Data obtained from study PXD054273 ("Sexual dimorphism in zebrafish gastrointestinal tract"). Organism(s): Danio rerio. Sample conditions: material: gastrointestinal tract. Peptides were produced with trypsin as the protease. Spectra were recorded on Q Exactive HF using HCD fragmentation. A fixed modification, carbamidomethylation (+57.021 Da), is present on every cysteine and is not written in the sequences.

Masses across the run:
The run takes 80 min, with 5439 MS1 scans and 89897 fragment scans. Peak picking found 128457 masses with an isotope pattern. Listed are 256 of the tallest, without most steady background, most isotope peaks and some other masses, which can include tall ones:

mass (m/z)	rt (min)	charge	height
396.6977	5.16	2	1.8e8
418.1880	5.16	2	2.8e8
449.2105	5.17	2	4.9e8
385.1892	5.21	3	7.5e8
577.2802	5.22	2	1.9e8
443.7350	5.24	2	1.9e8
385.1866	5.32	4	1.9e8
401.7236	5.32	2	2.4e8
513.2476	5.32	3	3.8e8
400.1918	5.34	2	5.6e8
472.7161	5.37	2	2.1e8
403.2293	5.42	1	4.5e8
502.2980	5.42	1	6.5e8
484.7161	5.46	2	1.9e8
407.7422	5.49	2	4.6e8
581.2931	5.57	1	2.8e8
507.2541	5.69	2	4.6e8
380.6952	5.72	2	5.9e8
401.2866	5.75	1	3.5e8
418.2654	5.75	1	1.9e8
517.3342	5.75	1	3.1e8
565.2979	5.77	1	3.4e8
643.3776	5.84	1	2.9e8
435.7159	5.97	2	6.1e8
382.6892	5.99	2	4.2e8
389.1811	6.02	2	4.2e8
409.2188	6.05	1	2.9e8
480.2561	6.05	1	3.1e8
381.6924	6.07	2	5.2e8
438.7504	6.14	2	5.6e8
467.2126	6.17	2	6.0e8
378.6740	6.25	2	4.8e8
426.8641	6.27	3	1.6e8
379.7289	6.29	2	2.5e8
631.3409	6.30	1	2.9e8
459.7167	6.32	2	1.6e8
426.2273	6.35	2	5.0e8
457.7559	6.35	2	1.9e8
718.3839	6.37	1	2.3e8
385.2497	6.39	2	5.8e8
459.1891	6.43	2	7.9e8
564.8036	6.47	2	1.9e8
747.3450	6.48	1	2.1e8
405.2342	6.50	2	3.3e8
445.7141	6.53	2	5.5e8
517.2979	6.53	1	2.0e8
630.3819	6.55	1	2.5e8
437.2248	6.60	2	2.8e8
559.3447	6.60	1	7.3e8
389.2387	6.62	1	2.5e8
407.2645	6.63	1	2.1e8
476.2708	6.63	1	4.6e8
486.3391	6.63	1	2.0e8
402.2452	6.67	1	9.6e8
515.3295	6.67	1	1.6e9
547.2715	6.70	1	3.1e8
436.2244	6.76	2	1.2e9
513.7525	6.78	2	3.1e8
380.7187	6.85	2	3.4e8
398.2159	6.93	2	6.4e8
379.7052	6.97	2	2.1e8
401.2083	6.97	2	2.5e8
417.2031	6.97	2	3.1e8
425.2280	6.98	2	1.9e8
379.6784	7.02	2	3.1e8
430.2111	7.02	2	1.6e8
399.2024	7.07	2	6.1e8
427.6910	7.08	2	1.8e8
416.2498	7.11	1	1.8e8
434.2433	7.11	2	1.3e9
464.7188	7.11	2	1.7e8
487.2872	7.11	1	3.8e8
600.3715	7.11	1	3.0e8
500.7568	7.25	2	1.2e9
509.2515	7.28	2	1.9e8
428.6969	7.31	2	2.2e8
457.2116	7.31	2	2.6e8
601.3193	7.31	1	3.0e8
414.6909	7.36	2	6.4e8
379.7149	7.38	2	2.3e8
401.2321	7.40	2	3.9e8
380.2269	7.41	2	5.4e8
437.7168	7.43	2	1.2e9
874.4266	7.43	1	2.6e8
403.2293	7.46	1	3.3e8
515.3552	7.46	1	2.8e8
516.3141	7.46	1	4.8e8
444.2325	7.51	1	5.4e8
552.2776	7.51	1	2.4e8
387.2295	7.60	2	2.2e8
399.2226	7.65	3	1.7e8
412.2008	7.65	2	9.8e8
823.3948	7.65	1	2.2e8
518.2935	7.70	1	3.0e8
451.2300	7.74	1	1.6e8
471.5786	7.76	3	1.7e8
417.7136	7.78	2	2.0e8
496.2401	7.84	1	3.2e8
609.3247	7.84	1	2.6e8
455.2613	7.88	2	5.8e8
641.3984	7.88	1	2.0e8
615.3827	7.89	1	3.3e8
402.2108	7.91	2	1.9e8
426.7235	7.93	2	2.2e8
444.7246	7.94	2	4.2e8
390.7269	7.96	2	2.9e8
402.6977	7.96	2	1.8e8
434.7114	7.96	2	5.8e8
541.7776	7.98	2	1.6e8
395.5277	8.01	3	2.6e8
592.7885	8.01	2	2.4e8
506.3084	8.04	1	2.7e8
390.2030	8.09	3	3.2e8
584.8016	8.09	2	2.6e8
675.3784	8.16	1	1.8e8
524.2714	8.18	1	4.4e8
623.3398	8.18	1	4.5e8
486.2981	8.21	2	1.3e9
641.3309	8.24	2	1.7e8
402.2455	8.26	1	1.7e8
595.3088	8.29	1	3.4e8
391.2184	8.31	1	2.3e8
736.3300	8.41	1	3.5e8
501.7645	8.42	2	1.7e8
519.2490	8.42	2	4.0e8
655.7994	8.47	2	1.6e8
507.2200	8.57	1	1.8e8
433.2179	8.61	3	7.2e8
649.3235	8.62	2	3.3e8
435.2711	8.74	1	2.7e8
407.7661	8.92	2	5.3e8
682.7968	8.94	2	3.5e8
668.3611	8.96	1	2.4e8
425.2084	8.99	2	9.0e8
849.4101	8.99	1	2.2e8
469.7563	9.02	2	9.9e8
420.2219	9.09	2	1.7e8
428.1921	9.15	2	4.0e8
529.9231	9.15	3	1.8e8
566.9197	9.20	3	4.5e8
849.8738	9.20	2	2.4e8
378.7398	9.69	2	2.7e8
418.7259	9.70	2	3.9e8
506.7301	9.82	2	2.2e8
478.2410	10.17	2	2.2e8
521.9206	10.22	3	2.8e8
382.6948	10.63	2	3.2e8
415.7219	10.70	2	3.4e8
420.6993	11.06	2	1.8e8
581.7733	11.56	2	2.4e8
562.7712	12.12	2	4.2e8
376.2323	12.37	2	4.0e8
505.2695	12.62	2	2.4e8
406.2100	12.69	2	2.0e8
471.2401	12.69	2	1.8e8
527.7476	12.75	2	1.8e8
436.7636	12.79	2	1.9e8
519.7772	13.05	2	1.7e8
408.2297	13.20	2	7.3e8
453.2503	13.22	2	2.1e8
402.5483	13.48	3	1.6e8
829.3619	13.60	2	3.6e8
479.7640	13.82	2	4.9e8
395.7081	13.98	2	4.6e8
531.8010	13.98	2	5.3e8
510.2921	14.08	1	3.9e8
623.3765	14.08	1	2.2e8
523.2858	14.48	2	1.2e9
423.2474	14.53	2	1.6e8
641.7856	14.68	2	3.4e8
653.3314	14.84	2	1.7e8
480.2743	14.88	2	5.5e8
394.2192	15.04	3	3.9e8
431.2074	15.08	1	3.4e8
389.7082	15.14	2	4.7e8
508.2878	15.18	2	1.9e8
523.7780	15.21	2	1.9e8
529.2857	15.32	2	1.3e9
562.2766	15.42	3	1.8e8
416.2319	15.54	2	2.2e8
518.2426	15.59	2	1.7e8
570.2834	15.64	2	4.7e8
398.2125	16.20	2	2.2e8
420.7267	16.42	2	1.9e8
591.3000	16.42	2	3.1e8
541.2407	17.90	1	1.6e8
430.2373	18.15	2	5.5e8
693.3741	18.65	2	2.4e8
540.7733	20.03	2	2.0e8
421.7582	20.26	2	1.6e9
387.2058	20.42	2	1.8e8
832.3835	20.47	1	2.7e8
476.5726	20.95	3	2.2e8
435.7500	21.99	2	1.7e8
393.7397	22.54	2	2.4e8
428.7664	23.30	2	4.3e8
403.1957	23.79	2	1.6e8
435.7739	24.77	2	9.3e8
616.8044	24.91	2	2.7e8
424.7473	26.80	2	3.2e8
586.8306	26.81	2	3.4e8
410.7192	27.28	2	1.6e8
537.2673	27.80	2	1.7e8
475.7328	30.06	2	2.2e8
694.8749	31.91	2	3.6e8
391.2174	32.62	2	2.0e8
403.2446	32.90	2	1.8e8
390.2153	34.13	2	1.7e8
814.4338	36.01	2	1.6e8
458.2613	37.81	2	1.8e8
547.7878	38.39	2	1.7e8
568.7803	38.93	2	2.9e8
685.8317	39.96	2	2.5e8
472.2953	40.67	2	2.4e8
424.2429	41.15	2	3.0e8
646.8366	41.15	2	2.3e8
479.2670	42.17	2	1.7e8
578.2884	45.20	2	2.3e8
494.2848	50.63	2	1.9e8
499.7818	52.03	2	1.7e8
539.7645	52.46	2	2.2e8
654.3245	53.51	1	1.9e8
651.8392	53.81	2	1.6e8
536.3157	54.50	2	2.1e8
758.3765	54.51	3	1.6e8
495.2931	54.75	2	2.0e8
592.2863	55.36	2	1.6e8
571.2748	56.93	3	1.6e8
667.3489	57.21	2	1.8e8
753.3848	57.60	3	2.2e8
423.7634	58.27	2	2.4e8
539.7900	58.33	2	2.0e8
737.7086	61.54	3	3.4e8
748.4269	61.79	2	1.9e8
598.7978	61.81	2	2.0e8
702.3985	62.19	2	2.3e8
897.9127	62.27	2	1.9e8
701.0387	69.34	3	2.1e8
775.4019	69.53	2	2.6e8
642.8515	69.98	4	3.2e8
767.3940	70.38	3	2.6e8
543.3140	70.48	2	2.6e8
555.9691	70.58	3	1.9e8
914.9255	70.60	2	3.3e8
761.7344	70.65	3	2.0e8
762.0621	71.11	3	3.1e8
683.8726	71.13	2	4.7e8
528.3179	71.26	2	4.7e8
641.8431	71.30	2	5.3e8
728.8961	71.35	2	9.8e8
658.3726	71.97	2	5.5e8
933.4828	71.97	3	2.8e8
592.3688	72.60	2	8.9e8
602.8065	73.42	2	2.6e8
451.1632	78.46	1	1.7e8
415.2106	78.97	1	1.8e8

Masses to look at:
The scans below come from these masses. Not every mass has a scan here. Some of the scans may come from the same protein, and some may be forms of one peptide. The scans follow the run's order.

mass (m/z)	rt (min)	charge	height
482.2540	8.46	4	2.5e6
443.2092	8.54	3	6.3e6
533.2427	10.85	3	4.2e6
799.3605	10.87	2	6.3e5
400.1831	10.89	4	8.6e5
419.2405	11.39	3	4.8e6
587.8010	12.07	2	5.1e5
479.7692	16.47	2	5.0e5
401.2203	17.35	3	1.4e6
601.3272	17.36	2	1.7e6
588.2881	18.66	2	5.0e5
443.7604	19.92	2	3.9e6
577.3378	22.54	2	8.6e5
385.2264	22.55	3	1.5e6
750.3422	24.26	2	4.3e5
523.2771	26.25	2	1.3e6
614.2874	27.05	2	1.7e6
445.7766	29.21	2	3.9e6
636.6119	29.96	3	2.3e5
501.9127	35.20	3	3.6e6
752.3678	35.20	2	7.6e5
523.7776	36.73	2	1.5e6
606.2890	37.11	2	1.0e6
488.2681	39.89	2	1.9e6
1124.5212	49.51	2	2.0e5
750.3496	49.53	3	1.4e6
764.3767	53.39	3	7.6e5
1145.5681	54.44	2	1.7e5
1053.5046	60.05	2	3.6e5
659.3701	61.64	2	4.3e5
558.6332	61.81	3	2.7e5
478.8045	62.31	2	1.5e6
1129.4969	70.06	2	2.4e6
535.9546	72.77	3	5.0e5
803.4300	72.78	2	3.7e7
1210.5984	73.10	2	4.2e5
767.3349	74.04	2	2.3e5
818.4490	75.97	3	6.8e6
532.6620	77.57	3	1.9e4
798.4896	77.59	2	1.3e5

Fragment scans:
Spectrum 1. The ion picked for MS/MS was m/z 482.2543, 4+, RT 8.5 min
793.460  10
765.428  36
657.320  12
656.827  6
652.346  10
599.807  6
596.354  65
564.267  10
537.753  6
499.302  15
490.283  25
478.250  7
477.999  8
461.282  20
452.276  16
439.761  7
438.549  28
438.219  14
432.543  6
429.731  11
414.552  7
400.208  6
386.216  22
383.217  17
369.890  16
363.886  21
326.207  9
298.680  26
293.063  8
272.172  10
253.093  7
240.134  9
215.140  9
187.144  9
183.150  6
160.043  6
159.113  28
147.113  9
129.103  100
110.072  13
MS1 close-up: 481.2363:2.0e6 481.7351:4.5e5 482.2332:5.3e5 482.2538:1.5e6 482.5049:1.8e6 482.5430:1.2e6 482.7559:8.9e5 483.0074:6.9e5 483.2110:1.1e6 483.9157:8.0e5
Annotation:
y2+ +PR: 272.172
y3+ +N: 386.216
y4+ +L: 499.302
y5+ +P: 596.354
y5++: 298.680
b2-NH3+: 240.134
b10-NH3++: 599.807
b11-H2O++: 656.827
b11-NH3++: 657.320
prec-NH3++++: 477.999
Imm-H: 110.072
prec-NH3++++ 13C: 478.250
Rank 1: QKVNEHKVDHDPLNPR (prob. 90%)

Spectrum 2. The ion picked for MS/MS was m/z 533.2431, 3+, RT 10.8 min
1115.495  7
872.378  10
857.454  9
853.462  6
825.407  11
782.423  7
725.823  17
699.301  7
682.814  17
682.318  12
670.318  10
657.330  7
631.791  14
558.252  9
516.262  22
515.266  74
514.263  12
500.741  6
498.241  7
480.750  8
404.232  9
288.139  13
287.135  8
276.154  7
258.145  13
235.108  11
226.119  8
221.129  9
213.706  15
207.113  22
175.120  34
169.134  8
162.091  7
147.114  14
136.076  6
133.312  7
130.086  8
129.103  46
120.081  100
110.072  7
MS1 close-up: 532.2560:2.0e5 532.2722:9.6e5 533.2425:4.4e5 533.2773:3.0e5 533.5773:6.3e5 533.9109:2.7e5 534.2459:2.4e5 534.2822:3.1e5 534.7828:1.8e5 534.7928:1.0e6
Annotation:
y1+ +K: 147.114
y2+ +E: 276.154
y3++ +H: 207.113
y4+ +T: 514.263
y7+ +DQD: 872.378
y8++ +K: 500.741
y9+ +D: 1115.495
y9++: 558.252
y10++ +F: 631.791
y11++ +T: 682.318
y12++ +S: 725.823
b2+ +FS: 235.108
y1-H2O+: 129.103
y1-NH3+: 130.086
y2-H2O+: 258.145
Imm-H: 110.072
Imm-F: 120.081
y11++ 13C: 682.814
Rank 1: FSTFDKDQDTHEK (prob. 99%)

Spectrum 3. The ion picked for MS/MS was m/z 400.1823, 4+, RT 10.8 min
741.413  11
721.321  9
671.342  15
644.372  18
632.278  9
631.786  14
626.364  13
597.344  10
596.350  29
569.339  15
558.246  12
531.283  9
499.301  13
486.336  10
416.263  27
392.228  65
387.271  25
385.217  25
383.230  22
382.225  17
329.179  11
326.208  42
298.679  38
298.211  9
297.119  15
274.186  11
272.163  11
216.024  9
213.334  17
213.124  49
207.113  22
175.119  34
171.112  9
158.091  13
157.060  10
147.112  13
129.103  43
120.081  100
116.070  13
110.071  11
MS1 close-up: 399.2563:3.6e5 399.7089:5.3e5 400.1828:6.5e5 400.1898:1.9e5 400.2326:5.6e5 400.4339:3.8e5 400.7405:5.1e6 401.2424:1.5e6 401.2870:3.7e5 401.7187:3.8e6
Same neutral mass as scan 2, at another charge and at about the same time. Recurring here: scan 2's y1+, y3++, y9++ and y10++.
Annotation:
y1+ +K: 147.112
y3++ +HE: 207.113
y9++: 558.246
y10++ +F: 631.786
y1-H2O+: 129.103
Imm-H: 110.071
Imm-F: 120.081
Rank 1: FSTFDKDQDTHEK (prob. 90%)

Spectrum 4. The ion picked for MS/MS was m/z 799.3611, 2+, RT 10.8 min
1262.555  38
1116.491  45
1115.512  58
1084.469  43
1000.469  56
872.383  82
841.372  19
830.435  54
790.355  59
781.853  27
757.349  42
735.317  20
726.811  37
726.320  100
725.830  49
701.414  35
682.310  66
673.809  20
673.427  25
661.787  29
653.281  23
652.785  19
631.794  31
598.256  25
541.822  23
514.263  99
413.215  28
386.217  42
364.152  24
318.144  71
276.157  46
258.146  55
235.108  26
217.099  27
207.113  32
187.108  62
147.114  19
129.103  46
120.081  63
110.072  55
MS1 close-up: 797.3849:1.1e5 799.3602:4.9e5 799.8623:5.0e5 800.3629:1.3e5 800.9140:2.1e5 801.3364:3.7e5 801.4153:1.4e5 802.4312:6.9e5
The same neutral mass as scan 2, in a different charge state and at about the same time. The peaks in common include that scan's y1+, y2+, y4+, y7+, y9+, y10++, y11++ and y12++.
Annotation:
y1+ +K: 147.114
y2+ +E: 276.157
y3+ +H: 413.215
y4+ +T: 514.263
y6+ +QD: 757.349
y7+ +D: 872.383
y8+ +K: 1000.469
y9+ +D: 1115.512
y10+ +F: 1262.555
y10++: 631.794
y11++ +T: 682.310
y12++ +S: 725.830
b2+ +FS: 235.108
b5+ +TFD: 598.256
b7+ +KD: 841.372
b9+ +QD: 1084.469
b11++ +TH: 661.787
b12++ +E: 726.320
y1-H2O+: 129.103
y2-H2O+: 258.146
y11-NH3++: 673.809
b2-H2O+: 217.099
b3-H2O+: 318.144
b11-H2O++: 652.785
b11-NH3++: 653.281
a2+: 207.113
prec-H2O++: 790.355
internal TFD: 364.152
Imm-H: 110.072
Imm-F: 120.081
Rank 1: FSTFDKDQDTHEK (prob. 99%)

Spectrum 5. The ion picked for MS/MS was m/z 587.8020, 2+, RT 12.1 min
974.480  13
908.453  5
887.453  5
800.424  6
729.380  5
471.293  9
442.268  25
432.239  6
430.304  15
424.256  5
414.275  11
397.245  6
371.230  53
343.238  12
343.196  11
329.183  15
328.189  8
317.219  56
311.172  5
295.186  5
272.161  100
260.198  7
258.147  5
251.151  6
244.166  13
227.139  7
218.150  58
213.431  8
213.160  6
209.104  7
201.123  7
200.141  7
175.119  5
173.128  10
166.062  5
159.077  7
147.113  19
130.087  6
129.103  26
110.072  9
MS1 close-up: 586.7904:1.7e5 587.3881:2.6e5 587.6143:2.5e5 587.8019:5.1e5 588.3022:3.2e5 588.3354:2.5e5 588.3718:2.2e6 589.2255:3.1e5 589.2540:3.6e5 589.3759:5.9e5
Annotation:
y1+ +K: 147.113
y2+ +L: 260.198
y4+ +PN: 471.293
y6+ +EE: 729.380
y7+ +A: 800.424
y8+ +S: 887.453
y9+ +S: 974.480
b2+ +VT: 201.123
y1-H2O+: 129.103
y1-NH3+: 130.087
a2+: 173.128
Rank 1: VTSSAEEPNLK (prob. 90%)

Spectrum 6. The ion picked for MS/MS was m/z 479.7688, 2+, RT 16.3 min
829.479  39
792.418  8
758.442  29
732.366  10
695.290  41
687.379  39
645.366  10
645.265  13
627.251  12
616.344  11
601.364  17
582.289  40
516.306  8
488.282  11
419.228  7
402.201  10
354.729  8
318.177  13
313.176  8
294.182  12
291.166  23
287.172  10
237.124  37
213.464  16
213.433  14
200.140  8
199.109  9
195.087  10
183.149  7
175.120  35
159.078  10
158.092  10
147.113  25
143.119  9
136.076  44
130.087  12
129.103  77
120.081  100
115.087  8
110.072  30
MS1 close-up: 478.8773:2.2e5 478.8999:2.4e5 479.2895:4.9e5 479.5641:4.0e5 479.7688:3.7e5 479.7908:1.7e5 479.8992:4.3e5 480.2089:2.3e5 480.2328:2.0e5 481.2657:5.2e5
Annotation:
y1+ +K: 147.113
y3+ +GN: 318.177
y6+ +NAL: 616.344
y7+ +A: 687.379
b2+ +TG: 159.078
y1-H2O+: 129.103
y1-NH3+: 130.087
Rank 1: TGIANALGNK (prob. 90%)

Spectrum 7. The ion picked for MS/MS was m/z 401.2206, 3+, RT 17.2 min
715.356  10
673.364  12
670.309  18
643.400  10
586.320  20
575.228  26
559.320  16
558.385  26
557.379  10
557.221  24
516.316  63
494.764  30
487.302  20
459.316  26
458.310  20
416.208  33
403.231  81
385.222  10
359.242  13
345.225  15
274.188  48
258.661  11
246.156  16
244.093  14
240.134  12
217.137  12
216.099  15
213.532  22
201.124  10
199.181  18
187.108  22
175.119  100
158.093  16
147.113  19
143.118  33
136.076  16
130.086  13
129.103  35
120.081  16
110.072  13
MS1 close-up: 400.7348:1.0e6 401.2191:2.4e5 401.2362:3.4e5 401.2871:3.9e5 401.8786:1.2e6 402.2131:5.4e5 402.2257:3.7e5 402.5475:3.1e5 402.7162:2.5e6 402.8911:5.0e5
Annotation:
y1+ +R: 175.119
y2+ +A: 246.156
y3+ +L: 359.242
y4+ +Q: 487.302
y6+ +GE: 673.364
b3+ +RVC: 416.208
b5+ +LG: 586.320
b6+ +E: 715.356
y1-NH3+: 158.093
Rank 1: RVCLGEQLAR (prob. 85%) / RVCLGEQIAR (prob. 15%)
Mass alone cannot separate the I and L versions.

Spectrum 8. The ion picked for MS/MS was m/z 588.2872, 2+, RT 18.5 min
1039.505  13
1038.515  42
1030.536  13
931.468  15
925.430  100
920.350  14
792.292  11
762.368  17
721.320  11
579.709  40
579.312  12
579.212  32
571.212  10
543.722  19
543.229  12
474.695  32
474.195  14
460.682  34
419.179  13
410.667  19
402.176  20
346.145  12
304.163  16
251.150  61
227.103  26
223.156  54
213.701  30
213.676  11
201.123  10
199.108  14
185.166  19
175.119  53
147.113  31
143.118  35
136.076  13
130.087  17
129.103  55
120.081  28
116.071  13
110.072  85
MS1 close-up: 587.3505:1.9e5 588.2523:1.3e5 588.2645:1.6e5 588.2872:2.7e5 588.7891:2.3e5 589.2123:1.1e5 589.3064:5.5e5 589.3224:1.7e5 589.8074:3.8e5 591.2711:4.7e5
Annotation:
y1+ +R: 175.119
y2+ +E: 304.163
y6+: 762.368
y7+ +Y: 925.430
y8+ +L: 1038.515
b2+ +HL: 251.150
a2+: 223.156
Imm-H: 110.072
Imm-Y: 136.076
Rank 1: HLYSELEER (prob. 85%)

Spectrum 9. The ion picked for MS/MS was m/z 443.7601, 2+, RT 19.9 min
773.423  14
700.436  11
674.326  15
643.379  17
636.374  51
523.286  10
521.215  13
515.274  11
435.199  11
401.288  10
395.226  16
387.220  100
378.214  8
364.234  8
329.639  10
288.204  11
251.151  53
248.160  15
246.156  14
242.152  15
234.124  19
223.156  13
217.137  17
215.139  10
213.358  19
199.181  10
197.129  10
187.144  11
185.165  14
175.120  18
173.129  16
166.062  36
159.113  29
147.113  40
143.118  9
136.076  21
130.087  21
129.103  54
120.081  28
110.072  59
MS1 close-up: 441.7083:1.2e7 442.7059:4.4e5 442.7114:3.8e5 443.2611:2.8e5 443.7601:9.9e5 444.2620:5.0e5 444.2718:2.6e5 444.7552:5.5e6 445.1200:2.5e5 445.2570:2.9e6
Annotation:
y1+ +K: 147.113
y2+ +T: 248.160
y3+ +F: 395.226
y4+ +Q: 523.286
y5+ +L: 636.374
y6+ +H: 773.423
y6++: 387.220
b2+ +IH: 251.151
b3+ +L: 364.234
y1-H2O+: 129.103
y1-NH3+: 130.087
y6-H2O++: 378.214
a2+: 223.156
internal LQ: 242.152
Imm-H: 110.072
Imm-F: 120.081
Rank 1: IHLQFTK (prob. 99%)

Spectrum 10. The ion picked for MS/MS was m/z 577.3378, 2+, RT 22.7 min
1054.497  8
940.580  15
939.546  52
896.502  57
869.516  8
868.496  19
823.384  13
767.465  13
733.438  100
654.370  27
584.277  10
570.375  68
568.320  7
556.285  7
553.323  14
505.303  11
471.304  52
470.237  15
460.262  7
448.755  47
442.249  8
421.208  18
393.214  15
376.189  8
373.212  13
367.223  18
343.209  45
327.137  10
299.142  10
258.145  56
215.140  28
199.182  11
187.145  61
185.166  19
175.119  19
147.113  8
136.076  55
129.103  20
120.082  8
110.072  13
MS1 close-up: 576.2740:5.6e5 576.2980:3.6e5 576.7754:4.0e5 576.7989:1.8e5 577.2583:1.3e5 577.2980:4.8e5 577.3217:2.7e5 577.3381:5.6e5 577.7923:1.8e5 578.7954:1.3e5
Annotation:
y1+ +R: 175.119
y5+: 553.323
y6+ +T: 654.370
y8+ +TL: 868.496
y9+ +A: 939.546
b2+ +TI: 215.140
a2+: 187.145
internal TLTG: 373.212
Imm-H: 110.072
Rank 1: TIATLTGHAIR (prob. 99%)

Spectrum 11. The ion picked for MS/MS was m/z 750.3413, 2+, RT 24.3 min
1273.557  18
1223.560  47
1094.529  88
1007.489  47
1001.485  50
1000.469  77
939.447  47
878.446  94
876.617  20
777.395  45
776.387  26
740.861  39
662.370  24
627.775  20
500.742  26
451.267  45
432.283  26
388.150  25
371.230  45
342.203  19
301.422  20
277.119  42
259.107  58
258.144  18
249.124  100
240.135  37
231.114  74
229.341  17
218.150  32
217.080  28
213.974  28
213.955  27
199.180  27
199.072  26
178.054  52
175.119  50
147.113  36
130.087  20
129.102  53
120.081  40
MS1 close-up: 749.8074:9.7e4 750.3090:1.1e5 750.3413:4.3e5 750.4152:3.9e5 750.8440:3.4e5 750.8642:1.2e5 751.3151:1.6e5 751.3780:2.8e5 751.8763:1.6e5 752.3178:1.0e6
Annotation:
y1+ +K: 147.113
y2+ +A: 218.150
y4+ +TI: 432.283
y6+ +TE: 662.370
y7+ +D: 777.395
y8+ +T: 878.446
y9+ +E: 1007.489
y10+ +S: 1094.529
y11+ +E: 1223.560
b2+ +EF: 277.119
y1-H2O+: 129.102
y1-NH3+: 130.087
b2-H2O+: 259.107
b3-H2O+: 388.150
a2+: 249.124
internal ES-H2O: 199.072
internal ES: 217.080
Imm-F: 120.081
Rank 1: EFESETDTETIAK (prob. 99%)

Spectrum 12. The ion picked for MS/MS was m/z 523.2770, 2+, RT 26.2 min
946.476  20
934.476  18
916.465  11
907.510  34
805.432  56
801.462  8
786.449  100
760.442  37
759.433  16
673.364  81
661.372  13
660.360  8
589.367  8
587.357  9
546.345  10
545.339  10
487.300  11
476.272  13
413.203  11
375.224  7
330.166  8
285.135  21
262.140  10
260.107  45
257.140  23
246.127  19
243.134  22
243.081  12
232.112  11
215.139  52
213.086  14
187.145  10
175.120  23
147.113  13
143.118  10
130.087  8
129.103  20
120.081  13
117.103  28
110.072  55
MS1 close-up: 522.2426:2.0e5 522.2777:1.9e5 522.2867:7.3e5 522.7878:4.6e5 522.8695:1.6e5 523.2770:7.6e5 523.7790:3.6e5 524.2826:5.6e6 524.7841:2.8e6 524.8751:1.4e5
Compared with scan 7, this peptide measures about 156.10 Da lighter. The peaks in common include that scan's y1+, y4+ and y6+. Moved by the same mass: scan 7's b3+ to 260.107 (b2+ here).
Annotation:
y1+ +R: 175.120
y4+ +QLA: 487.300
y6+ +GE: 673.364
y7+ +L: 786.449
y8+ +C: 946.476
b2+ +VC: 260.107
a2+: 232.112
Rank 1: VCLGEQLAR (prob. 85%) / VCLGEQIAR (prob. 15%)
Mass alone cannot separate the I and L versions.

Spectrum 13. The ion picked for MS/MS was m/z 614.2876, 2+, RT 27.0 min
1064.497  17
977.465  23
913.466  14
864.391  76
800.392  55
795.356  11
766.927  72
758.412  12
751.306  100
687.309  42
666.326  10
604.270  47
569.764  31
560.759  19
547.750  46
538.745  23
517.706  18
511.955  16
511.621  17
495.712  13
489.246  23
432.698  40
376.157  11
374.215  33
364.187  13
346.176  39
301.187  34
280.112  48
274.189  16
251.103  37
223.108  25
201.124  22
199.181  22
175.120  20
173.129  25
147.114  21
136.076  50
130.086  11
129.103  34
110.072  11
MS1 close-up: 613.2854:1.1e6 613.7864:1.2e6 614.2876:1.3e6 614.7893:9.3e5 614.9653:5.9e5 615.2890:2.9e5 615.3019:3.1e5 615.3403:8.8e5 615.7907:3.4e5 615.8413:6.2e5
Annotation:
y1+ +R: 175.120
y4+ +GAA: 374.215
y5+ +N[+0.9840]: 489.246
y6+ +D: 604.270
y7+ +M[+15.9949]: 751.306
y7++: 376.157
y8+ +I: 864.391
y8++: 432.698
y9+ +I: 977.465
y10+ +S: 1064.497
b2+ +YS: 251.103
b3+ +I: 364.187
y7-CH4SO+: 687.309
y8-CH4SO+: 800.392
b3-H2O+: 346.176
a2+: 223.108
internal SI-CO: 173.129
internal SI: 201.124
Imm-Y: 136.076
Rank 1: YSIIM[+15.9949]DN[+0.9840]GAAR (prob. 99%)

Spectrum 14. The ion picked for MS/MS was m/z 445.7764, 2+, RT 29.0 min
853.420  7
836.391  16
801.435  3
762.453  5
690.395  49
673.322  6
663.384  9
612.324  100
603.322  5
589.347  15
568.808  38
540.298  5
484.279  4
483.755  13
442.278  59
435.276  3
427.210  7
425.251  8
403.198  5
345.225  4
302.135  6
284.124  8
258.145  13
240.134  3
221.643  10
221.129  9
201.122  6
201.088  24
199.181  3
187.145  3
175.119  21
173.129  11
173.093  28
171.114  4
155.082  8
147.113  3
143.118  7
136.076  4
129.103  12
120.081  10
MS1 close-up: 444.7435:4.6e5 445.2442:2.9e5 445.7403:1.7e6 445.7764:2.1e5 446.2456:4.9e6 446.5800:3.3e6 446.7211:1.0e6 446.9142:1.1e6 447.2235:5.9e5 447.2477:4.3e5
Annotation:
y1+ +R: 175.119
y3+ +FI: 435.276
y5+ +ID: 663.384
y6+ +V: 762.453
Imm-F: 120.081
Rank 1: KVIDFIR (prob. 90%)

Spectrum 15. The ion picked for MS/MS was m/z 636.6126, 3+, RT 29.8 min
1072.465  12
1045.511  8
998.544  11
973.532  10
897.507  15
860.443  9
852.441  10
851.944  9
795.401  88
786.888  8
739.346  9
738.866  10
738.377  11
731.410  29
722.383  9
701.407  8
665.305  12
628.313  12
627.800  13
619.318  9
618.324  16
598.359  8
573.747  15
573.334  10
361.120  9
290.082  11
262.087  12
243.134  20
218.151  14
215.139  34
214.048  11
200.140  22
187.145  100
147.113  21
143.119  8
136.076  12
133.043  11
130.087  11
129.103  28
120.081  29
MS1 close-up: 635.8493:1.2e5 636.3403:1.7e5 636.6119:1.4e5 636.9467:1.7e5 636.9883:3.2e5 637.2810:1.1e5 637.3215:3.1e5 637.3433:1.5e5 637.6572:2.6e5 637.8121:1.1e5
Annotation:
y1+ +K: 147.113
y9+: 1072.465
y12++ +TGV: 665.305
b2+ +CE: 290.082
b3+ +A: 361.120
y1-H2O+: 129.103
y1-NH3+: 130.087
a1+: 133.043
a2+: 262.087
Imm-F: 120.081
Rank 1: CEAAFTGVGCHLCSNPK (prob. 90%)

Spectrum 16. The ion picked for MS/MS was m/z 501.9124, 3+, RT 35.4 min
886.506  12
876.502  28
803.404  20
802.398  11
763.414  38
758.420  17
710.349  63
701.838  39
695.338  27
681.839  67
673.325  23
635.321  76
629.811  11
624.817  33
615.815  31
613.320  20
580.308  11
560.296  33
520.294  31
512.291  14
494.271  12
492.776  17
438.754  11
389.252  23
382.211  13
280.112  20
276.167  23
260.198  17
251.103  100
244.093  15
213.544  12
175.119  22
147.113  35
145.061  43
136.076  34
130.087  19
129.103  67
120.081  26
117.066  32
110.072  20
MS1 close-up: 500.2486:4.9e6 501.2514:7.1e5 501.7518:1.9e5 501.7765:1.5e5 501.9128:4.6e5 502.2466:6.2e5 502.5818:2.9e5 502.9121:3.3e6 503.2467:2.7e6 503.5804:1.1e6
Annotation:
y1+ +K: 147.113
y2+ +L: 260.198
y8++: 512.291
y10++ +SD: 613.320
y1-H2O+: 129.103
y1-NH3+: 130.087
a2+: 251.103
Imm-H: 110.072
Imm-F: 120.081
Imm-Y: 136.076
Rank 1: DYSDHHFQTLLK (prob. 90%)

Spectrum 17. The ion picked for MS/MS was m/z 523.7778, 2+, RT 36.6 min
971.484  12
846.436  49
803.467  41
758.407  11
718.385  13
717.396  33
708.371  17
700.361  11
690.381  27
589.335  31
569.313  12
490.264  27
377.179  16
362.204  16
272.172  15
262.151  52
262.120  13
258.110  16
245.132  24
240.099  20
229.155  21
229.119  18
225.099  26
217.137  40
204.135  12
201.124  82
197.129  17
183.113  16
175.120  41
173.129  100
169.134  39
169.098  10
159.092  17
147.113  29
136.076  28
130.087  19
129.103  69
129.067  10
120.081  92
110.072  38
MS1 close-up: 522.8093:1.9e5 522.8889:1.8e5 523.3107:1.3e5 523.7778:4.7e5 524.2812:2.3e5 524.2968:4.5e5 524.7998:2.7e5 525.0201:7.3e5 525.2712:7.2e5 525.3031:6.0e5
Annotation:
y1+ +R: 175.120
y2+ +S: 262.151
y3+ +D: 377.179
y4+ +I: 490.264
y5+ +V: 589.335
y6+ +Q: 717.396
y7+ +E: 846.436
b2+ +SL: 201.124
y6-NH3+: 700.361
b2-H2O+: 183.113
a2+: 173.129
Rank 1: SLEQVIDSR (prob. 99%)

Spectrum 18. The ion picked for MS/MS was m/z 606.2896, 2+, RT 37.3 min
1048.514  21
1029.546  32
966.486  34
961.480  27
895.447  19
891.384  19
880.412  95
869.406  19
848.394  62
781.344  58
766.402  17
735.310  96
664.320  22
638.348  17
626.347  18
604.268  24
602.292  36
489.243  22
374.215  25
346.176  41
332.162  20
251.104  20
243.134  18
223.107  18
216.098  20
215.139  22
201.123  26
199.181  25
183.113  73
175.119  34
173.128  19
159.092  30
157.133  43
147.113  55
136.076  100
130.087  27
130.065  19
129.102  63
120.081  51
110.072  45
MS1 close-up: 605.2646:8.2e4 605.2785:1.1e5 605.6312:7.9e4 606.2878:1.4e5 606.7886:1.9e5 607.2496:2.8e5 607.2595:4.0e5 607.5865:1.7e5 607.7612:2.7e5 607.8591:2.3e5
Compared with scan 13, the neutral mass is about 16.00 Da lighter. Recurring here: scan 13's b2+, y1+, y4+, y5+ and y6+. Moved by the same mass: that scan's y7+ to 735.310, y8+ to 848.394, y9+ to 961.480, y10+ to 1048.514.
Annotation:
y1+ +R: 175.119
y4+ +GAA: 374.215
y5+ +N[+0.9840]: 489.243
y6+ +D: 604.268
y7+ +M: 735.310
y8+ +I: 848.394
y9+ +I: 961.480
y10+ +S: 1048.514
b2+ +YS: 251.104
b3-H2O+: 346.176
a2+: 223.107
Imm-Y: 136.076
Rank 1: YSIIMDN[+0.9840]GAAR (prob. 99%)

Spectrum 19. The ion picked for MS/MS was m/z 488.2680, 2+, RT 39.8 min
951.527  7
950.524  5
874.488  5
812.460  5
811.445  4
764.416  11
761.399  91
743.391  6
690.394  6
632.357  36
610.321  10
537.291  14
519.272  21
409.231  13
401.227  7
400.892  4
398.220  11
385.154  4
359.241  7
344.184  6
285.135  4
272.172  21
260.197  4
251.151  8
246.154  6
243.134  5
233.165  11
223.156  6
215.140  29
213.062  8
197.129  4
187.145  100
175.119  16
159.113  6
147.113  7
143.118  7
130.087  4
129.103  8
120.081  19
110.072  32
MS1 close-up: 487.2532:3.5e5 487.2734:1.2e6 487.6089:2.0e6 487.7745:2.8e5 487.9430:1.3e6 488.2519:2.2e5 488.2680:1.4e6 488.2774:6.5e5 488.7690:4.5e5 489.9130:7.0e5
Annotation:
y1+ +R: 175.119
y2+ +A: 246.154
y3+ +I: 359.241
y4+ +C: 519.272
y5+ +L: 632.357
y6+ +E: 761.399
y7+ +L: 874.488
b2+ +TL: 215.140
b3+ +E: 344.184
y6-H2O+: 743.391
b2-H2O+: 197.129
a2+: 187.145
internal LE: 243.134
Rank 1: TLELCIAR (prob. 99%)

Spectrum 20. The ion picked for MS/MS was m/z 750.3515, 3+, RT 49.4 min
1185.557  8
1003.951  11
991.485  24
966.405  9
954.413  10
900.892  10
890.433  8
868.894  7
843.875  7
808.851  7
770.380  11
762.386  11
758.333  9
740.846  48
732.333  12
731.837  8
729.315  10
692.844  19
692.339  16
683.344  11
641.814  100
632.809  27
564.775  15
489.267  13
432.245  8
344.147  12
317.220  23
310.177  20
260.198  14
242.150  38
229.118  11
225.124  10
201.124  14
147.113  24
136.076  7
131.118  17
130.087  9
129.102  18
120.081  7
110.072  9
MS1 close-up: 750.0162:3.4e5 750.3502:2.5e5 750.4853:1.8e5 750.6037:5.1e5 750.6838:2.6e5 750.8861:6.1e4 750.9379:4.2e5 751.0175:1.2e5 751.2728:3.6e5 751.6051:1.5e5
Annotation:
y1+ +K: 147.113
y2+ +L: 260.198
y4+ +ND: 489.267
y6+ +GH: 683.344
y7+ +S: 770.380
y15++: 758.333
y16++ +T: 808.851
y19++ +SGF: 954.413
y20++ +V: 1003.951
b2+ +LQ: 242.150
y1-H2O+: 129.102
y1-NH3+: 130.087
b2-NH3+: 225.124
Imm-H: 110.072
Imm-F: 120.081
Rank 1: LQVSGFTDGGAGDCLSGHNDLK via the M+1 peak (prob. 90%)

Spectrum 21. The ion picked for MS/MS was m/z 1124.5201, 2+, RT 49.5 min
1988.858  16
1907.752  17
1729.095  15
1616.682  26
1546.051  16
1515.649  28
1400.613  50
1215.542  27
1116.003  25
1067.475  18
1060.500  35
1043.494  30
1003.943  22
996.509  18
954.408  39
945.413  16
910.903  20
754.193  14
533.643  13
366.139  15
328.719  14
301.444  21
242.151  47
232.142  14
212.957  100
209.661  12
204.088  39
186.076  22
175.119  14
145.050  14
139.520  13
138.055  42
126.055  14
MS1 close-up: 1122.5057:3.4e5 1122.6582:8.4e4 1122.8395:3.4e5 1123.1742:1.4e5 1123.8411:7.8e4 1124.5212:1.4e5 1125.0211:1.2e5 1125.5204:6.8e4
Annotation:
y9+: 1043.494
y11+ +GD: 1215.542
y14+ +GGA: 1400.613
y15+ +D: 1515.649
y16+ +T: 1616.682
y18++ +GF: 910.903
y19++ +S: 954.408
y20++ +V: 1003.943
b2+ +LQ: 242.151
b20+: 1988.858
b10-NH3+: 945.413
prec-NH3++: 1116.003
Rank 1: LQVSGFTDGGAGDCLSGHNDLK (prob. 90%)

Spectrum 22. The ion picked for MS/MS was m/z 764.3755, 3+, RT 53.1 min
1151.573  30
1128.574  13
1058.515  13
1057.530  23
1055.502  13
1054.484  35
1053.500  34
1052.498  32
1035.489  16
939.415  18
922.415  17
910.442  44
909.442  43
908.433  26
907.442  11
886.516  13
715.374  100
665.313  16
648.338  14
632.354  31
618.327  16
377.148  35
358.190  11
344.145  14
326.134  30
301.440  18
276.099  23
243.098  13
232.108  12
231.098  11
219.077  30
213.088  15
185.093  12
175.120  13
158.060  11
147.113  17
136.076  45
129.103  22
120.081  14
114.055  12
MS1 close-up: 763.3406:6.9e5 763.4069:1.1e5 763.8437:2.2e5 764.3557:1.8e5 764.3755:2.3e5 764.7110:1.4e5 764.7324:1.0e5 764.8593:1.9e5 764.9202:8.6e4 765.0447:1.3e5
Annotation:
y1+ +R: 175.120
y6+: 618.327
y7+ +P: 715.374
y7++: 358.190
y10+ +N[+0.9840]NL: 1057.530
y11+ +A: 1128.574
y19++: 1053.500
b8+: 922.415
b9+ +L: 1035.489
Imm-Y: 136.076
Rank 1: GKSEYEDILQAN[+0.9840]NLPSSATPR (prob. 55%) / GKSEYEDILQANN[+0.9840]LPSSATPR (prob. 30%)
Positional isomers that this scan does not fully resolve.

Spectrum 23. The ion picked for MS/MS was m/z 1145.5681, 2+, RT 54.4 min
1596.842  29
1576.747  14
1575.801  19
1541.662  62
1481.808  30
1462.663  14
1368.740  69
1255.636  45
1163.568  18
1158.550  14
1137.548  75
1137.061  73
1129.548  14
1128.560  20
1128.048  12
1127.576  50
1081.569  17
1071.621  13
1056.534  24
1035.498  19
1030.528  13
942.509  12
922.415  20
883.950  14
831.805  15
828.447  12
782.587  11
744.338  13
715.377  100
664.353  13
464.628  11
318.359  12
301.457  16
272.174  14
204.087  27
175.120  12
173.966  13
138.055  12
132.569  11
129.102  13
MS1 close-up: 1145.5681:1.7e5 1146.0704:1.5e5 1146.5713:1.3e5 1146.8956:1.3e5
Annotation:
y1+ +R: 175.120
y2+ +P: 272.174
y7+: 715.377
y8+ +L: 828.447
y9+ +N: 942.509
y10+ +N: 1056.534
y11+ +A: 1127.576
y12+ +Q: 1255.636
y13+ +L: 1368.740
y14+ +I: 1481.808
y15+ +D: 1596.842
b8+: 922.415
b9+ +L: 1035.498
b10+ +Q: 1163.568
b13+ +ANN: 1462.663
prec-NH3++: 1137.061
Rank 1: GKSEYEDILQANNLPSSATPR (prob. 98%)

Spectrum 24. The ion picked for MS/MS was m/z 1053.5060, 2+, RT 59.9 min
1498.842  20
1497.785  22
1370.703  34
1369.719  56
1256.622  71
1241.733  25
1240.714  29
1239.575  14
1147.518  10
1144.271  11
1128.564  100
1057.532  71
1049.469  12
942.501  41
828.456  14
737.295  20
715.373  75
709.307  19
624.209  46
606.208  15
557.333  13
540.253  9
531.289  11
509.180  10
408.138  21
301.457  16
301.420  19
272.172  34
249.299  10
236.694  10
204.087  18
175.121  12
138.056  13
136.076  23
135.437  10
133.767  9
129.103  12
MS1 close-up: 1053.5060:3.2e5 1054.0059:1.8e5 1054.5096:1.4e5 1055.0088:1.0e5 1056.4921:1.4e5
Compared with scan 23, the neutral mass is about 184.12 Da lighter. Shared peaks include scan 23's y1+, y2+, y7+, y8+ and y9+.
Annotation:
y1+ +R: 175.121
y2+ +P: 272.172
y5+ +SAT: 531.289
y7+ +PS: 715.373
y8+ +L: 828.456
y9+ +N: 942.501
y10+ +N[+0.9840]: 1057.532
y11+ +A: 1128.564
y12+ +Q: 1256.622
y13+ +L: 1369.719
b4+: 509.180
b5+ +D: 624.209
b6+ +I: 737.295
b9+ +LQA: 1049.469
y12-NH3+: 1239.575
b5-H2O+: 606.208
a6+: 709.307
internal YED: 408.138
Imm-Y: 136.076
Rank 1: SEYEDILQAN[+0.9840]NLPSSATPR (prob. 95%)

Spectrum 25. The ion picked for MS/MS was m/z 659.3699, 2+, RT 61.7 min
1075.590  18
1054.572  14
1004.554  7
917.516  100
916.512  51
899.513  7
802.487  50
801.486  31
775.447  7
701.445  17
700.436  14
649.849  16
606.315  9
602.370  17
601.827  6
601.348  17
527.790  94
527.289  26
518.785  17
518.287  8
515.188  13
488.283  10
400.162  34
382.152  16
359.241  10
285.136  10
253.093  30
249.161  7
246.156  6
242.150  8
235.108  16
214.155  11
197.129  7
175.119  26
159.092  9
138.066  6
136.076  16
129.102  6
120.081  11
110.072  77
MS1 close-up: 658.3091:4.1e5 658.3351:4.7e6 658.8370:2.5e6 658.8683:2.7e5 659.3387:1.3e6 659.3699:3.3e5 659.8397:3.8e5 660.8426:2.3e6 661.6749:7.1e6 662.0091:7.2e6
Annotation:
y1+ +R: 175.119
y6+: 775.447
y8+ +TQ: 1004.554
y9+ +A: 1075.590
b2+ +QI: 242.150
a2+: 214.155
Imm-W: 159.092
Rank 1: QIATQTLWSIR via the M+1 peak (prob. 60%)

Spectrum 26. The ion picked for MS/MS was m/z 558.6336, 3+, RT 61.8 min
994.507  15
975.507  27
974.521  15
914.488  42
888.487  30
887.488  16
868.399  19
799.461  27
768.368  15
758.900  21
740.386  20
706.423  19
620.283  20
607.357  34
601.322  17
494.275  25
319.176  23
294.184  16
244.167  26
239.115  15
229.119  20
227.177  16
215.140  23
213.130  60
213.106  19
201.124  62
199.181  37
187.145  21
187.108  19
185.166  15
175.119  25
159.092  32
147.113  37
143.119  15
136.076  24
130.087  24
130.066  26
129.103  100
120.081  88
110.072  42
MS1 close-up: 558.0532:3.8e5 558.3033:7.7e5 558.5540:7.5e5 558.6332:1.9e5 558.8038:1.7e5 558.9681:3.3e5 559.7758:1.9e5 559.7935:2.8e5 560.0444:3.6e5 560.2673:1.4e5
Annotation: none made
Rank 1: none found

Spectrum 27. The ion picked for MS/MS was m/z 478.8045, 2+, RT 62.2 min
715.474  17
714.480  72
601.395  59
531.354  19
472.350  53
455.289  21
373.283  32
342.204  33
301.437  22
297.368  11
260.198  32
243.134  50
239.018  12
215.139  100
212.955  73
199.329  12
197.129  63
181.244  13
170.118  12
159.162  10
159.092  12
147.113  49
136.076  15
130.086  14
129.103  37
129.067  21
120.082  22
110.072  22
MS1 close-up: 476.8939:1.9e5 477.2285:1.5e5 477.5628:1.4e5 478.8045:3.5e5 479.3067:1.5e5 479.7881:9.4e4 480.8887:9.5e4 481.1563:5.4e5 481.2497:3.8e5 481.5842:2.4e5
Annotation:
y1+ +K: 147.113
y2+ +I: 260.198
y3+ +L: 373.283
y4+ +V: 472.350
y5+ +E: 601.395
y6+ +L: 714.480
b2+ +EI: 243.134
y1-H2O+: 129.103
y1-NH3+: 130.086
a2+: 215.139
internal LEV: 342.204
internal ILEV: 455.289
Rank 1: EILEVLIK (prob. 99%)

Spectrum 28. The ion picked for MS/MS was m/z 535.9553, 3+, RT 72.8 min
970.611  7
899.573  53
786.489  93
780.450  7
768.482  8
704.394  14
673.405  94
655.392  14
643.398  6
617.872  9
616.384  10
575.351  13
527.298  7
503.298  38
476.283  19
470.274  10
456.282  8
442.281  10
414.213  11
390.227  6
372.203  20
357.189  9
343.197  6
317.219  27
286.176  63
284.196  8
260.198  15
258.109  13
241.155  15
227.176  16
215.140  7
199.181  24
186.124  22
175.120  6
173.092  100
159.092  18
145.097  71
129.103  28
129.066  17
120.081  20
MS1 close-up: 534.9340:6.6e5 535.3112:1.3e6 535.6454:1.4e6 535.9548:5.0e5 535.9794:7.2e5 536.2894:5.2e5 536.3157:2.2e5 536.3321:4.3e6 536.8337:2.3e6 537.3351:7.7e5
Annotation:
y1+ +R: 175.120
y4+ +STI: 476.283
y5+ +V: 575.351
y6+ +E: 704.394
b2+ +AG: 129.066
b3+ +E: 258.109
y3-H2O++: 186.124
Imm-F: 120.081
Rank 1: AGEVLGDLFEVSTIR (prob. 90%)

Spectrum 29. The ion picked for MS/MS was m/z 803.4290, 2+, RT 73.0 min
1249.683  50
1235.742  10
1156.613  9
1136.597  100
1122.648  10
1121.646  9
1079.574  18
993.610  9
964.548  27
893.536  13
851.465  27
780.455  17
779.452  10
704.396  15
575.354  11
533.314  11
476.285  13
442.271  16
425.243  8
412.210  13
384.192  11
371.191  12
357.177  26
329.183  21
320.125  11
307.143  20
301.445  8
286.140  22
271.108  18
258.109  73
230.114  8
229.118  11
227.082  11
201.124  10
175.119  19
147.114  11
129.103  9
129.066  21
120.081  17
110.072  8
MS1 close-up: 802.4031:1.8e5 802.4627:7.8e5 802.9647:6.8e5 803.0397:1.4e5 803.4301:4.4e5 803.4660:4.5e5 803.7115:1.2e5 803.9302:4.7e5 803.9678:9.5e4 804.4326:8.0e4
Same neutral mass as scan 28, at another charge and at about the same time. The peaks in common include that scan's b2+, b3+, y1+, y4+, y5+ and y6+.
Annotation:
y1+ +R: 175.119
y4+ +STI: 476.285
y5+ +V: 575.354
y6+ +E: 704.396
y7+ +F: 851.465
y8+ +L: 964.548
y9+ +D: 1079.574
y10+ +G: 1136.597
y11+ +L: 1249.683
b2+ +AG: 129.066
b3+ +E: 258.109
b4+ +V: 357.177
a3+: 230.114
a4+: 329.183
internal EV-CO: 201.124
internal EV: 229.118
internal GEV: 286.140
Imm-F: 120.081
Rank 1: AGEVLGDLFEVSTIR (prob. 99%)

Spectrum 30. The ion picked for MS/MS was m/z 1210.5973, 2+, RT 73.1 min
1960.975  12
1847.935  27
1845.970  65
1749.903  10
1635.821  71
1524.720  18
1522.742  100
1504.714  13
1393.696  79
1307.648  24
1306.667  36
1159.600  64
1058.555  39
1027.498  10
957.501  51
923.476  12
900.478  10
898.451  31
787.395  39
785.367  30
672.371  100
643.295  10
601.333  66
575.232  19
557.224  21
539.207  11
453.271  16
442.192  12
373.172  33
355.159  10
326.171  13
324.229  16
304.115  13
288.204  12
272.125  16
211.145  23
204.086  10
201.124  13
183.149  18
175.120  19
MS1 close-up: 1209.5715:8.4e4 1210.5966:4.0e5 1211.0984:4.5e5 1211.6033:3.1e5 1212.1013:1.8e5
Annotation:
y1+ +R: 175.120
y2+ +L: 288.204
y5+ +PSE: 601.333
y6+ +A: 672.371
y7+ +D: 787.395
y8+ +L: 900.478
y9+ +G: 957.501
y10+ +T: 1058.555
y11+ +T: 1159.600
y12+ +F: 1306.667
y13+ +S: 1393.696
y14+ +E: 1522.742
y15+ +I: 1635.821
y17+ +PI: 1845.970
y17++: 923.476
y18+ +D: 1960.975
b3+ +GDV: 272.125
b4+ +T: 373.172
b6+ +SD: 575.232
b8+ +PI: 785.367
b9+ +I: 898.451
b10+ +E: 1027.498
y14-H2O+: 1504.714
b4-H2O+: 355.159
b5-H2O+: 442.192
b6-H2O+: 557.224
internal PI-CO: 183.149
internal VT: 201.124
internal PI: 211.145
internal TSD: 304.115
internal PII: 324.229
internal DPI: 326.171
internal PIIE: 453.271
Rank 1: GDVTSDPIIESFTTGLDAPSELR (prob. 75%)

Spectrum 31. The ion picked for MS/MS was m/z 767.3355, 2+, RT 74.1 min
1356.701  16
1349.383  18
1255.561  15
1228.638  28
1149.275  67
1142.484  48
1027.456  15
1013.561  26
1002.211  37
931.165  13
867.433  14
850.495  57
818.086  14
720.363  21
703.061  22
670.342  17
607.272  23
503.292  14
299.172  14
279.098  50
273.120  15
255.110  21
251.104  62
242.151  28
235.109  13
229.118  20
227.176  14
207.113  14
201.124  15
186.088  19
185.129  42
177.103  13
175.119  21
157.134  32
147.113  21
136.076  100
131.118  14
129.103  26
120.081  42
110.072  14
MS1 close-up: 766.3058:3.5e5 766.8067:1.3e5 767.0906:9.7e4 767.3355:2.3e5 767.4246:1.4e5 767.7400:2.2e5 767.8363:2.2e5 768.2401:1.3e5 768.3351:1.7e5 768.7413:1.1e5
Annotation:
y1+ +K: 147.113
y5+: 607.272
y6+ +L: 720.363
y7+ +F: 867.433
y8+ +C: 1027.456
y9+ +D: 1142.484
y10+ +I: 1255.561
b2+ +DY: 279.098
y1-H2O+: 129.103
a2+: 251.104
Imm-F: 120.081
Imm-Y: 136.076
Rank 1: DYIDCFLAEMEK (prob. 99%)
Likely also present: ALLQGLYALQSQYPHLLSGAR (3+, m/z 767.09): y1+ 175.119, b2+ 185.129, y5+ 503.292, y8+ 850.495, y11+ 1228.638, y12+ 1356.701

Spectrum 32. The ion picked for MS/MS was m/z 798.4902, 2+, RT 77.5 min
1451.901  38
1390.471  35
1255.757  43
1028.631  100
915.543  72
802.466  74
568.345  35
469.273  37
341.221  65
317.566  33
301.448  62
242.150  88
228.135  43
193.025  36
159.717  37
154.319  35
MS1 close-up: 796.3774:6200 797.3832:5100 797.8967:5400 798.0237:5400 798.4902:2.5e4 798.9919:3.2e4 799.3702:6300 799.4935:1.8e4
Annotation:
y8+: 802.466
y9+ +L: 915.543
y10+ +L: 1028.631
y12+ +QV: 1255.757
b3+ +AGI: 242.150
b4+ +V: 341.221
b5+ +Q: 469.273
b6+ +V: 568.345
internal VQ: 228.135
Rank 1: AGIVQVLLETVAIAAK (prob. 90%)

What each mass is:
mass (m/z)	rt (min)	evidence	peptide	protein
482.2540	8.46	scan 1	QKVNEHKVDHDPLNPR	cyp2p9
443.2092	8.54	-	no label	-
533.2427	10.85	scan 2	FSTFDKDQDTHEK	mfap4.5
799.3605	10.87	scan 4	FSTFDKDQDTHEK	mfap4.5
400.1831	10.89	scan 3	FSTFDKDQDTHEK	mfap4.5
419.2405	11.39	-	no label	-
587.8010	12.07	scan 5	VTSSAEEPNLK	cpsf3l
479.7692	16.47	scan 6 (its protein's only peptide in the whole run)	TGIANALGNK	inpp5d (rests on one peptide)
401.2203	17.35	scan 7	RVCLGEQLAR	cyp2p9
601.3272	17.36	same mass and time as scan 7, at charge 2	RVCLGEQLAR	cyp2p9
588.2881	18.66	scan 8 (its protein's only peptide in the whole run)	HLYSELEER	traf3ip3 (rests on one peptide)
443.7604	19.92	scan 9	IHLQFTK	cyp2p9
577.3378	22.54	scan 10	TIATLTGHAIR	sb:cb283
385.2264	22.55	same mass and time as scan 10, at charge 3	TIATLTGHAIR	sb:cb283
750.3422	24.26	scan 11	EFESETDTETIAK	gfpt1
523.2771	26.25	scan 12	VCLGEQLAR	cyp2p9
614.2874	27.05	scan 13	YSIIM[+15.9949]DN[+0.9840]GAAR	sb:cb283
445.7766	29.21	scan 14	KVIDFIR	cyp2p9
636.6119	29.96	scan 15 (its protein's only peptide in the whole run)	CEAAFTGVGCHLCSNPK	stab1 (rests on one peptide)
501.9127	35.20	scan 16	DYSDHHFQTLLK	cyp2p9
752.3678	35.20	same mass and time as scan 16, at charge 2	DYSDHHFQTLLK	cyp2p9
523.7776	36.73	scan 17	SLEQVIDSR	scp2a
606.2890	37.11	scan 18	YSIIMDN[+0.9840]GAAR	sb:cb283
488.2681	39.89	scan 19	TLELCIAR	tpp2
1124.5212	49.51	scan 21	LQVSGFTDGGAGDCLSGHNDLK	mfap4.5
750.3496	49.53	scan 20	LQVSGFTDGGAGDCLSGHNDLK via the M+1 peak	mfap4.5
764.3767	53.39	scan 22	GKSEYEDILQAN[+0.9840]NLPSSATPR (site uncertain)	sb:cb283
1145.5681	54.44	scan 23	GKSEYEDILQANNLPSSATPR	sb:cb283
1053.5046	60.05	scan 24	SEYEDILQAN[+0.9840]NLPSSATPR	sb:cb283
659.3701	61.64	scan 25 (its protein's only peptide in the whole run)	QIATQTLWSIR via the M+1 peak (uncertain)	inpp5d, if the peptide is right (rests on one peptide)
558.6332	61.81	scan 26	no label	-
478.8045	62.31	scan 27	EILEVLIK	gfpt1
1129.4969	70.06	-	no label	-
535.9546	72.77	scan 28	AGEVLGDLFEVSTIR	sb:cb283
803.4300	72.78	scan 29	AGEVLGDLFEVSTIR	sb:cb283
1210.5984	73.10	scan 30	GDVTSDPIIESFTTGLDAPSELR (uncertain)	-
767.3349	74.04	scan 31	DYIDCFLAEMEK	cyp2p9
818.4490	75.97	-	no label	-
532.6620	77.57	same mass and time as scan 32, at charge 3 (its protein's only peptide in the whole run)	AGIVQVLLETVAIAAK	efr3a (rests on one peptide)
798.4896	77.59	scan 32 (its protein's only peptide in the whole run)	AGIVQVLLETVAIAAK	efr3a (rests on one peptide)

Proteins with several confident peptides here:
- Scans 1, 7, 9, 12, 14, 16 and 31: 7 peptides of Cytochrome P450, family 2, subfamily P, polypeptide 9 (cyp2p9, Q5TZ85). These scans cover residues 58-64, 196-207, 247-281 and 441-450 of its 496 residues.
- Scans 2, 3, 4, 20 and 21: 2 peptides of Microfibril-associated glycoprotein 4-like isoform X1 (mfap4.5, A0AC58I5B7). These scans cover residues 151-185 of its 245 residues.
- Scans 10, 13, 18, 22, 23, 24, 28 and 29: 5 peptides of Uncharacterized protein LOC767682 (sb:cb283, Q08CQ0). These scans cover residues 373-383, 389-399, 410-424 and 433-453 of its 512 residues.
- Scans 11 and 27: 2 peptides of Glutamine--fructose-6-phosphate aminotransferase [isomerizing] 1 isoform X1 (gfpt1, A0AC58G7W6). These scans cover residues 18-25 and 142-154 of its 707 residues.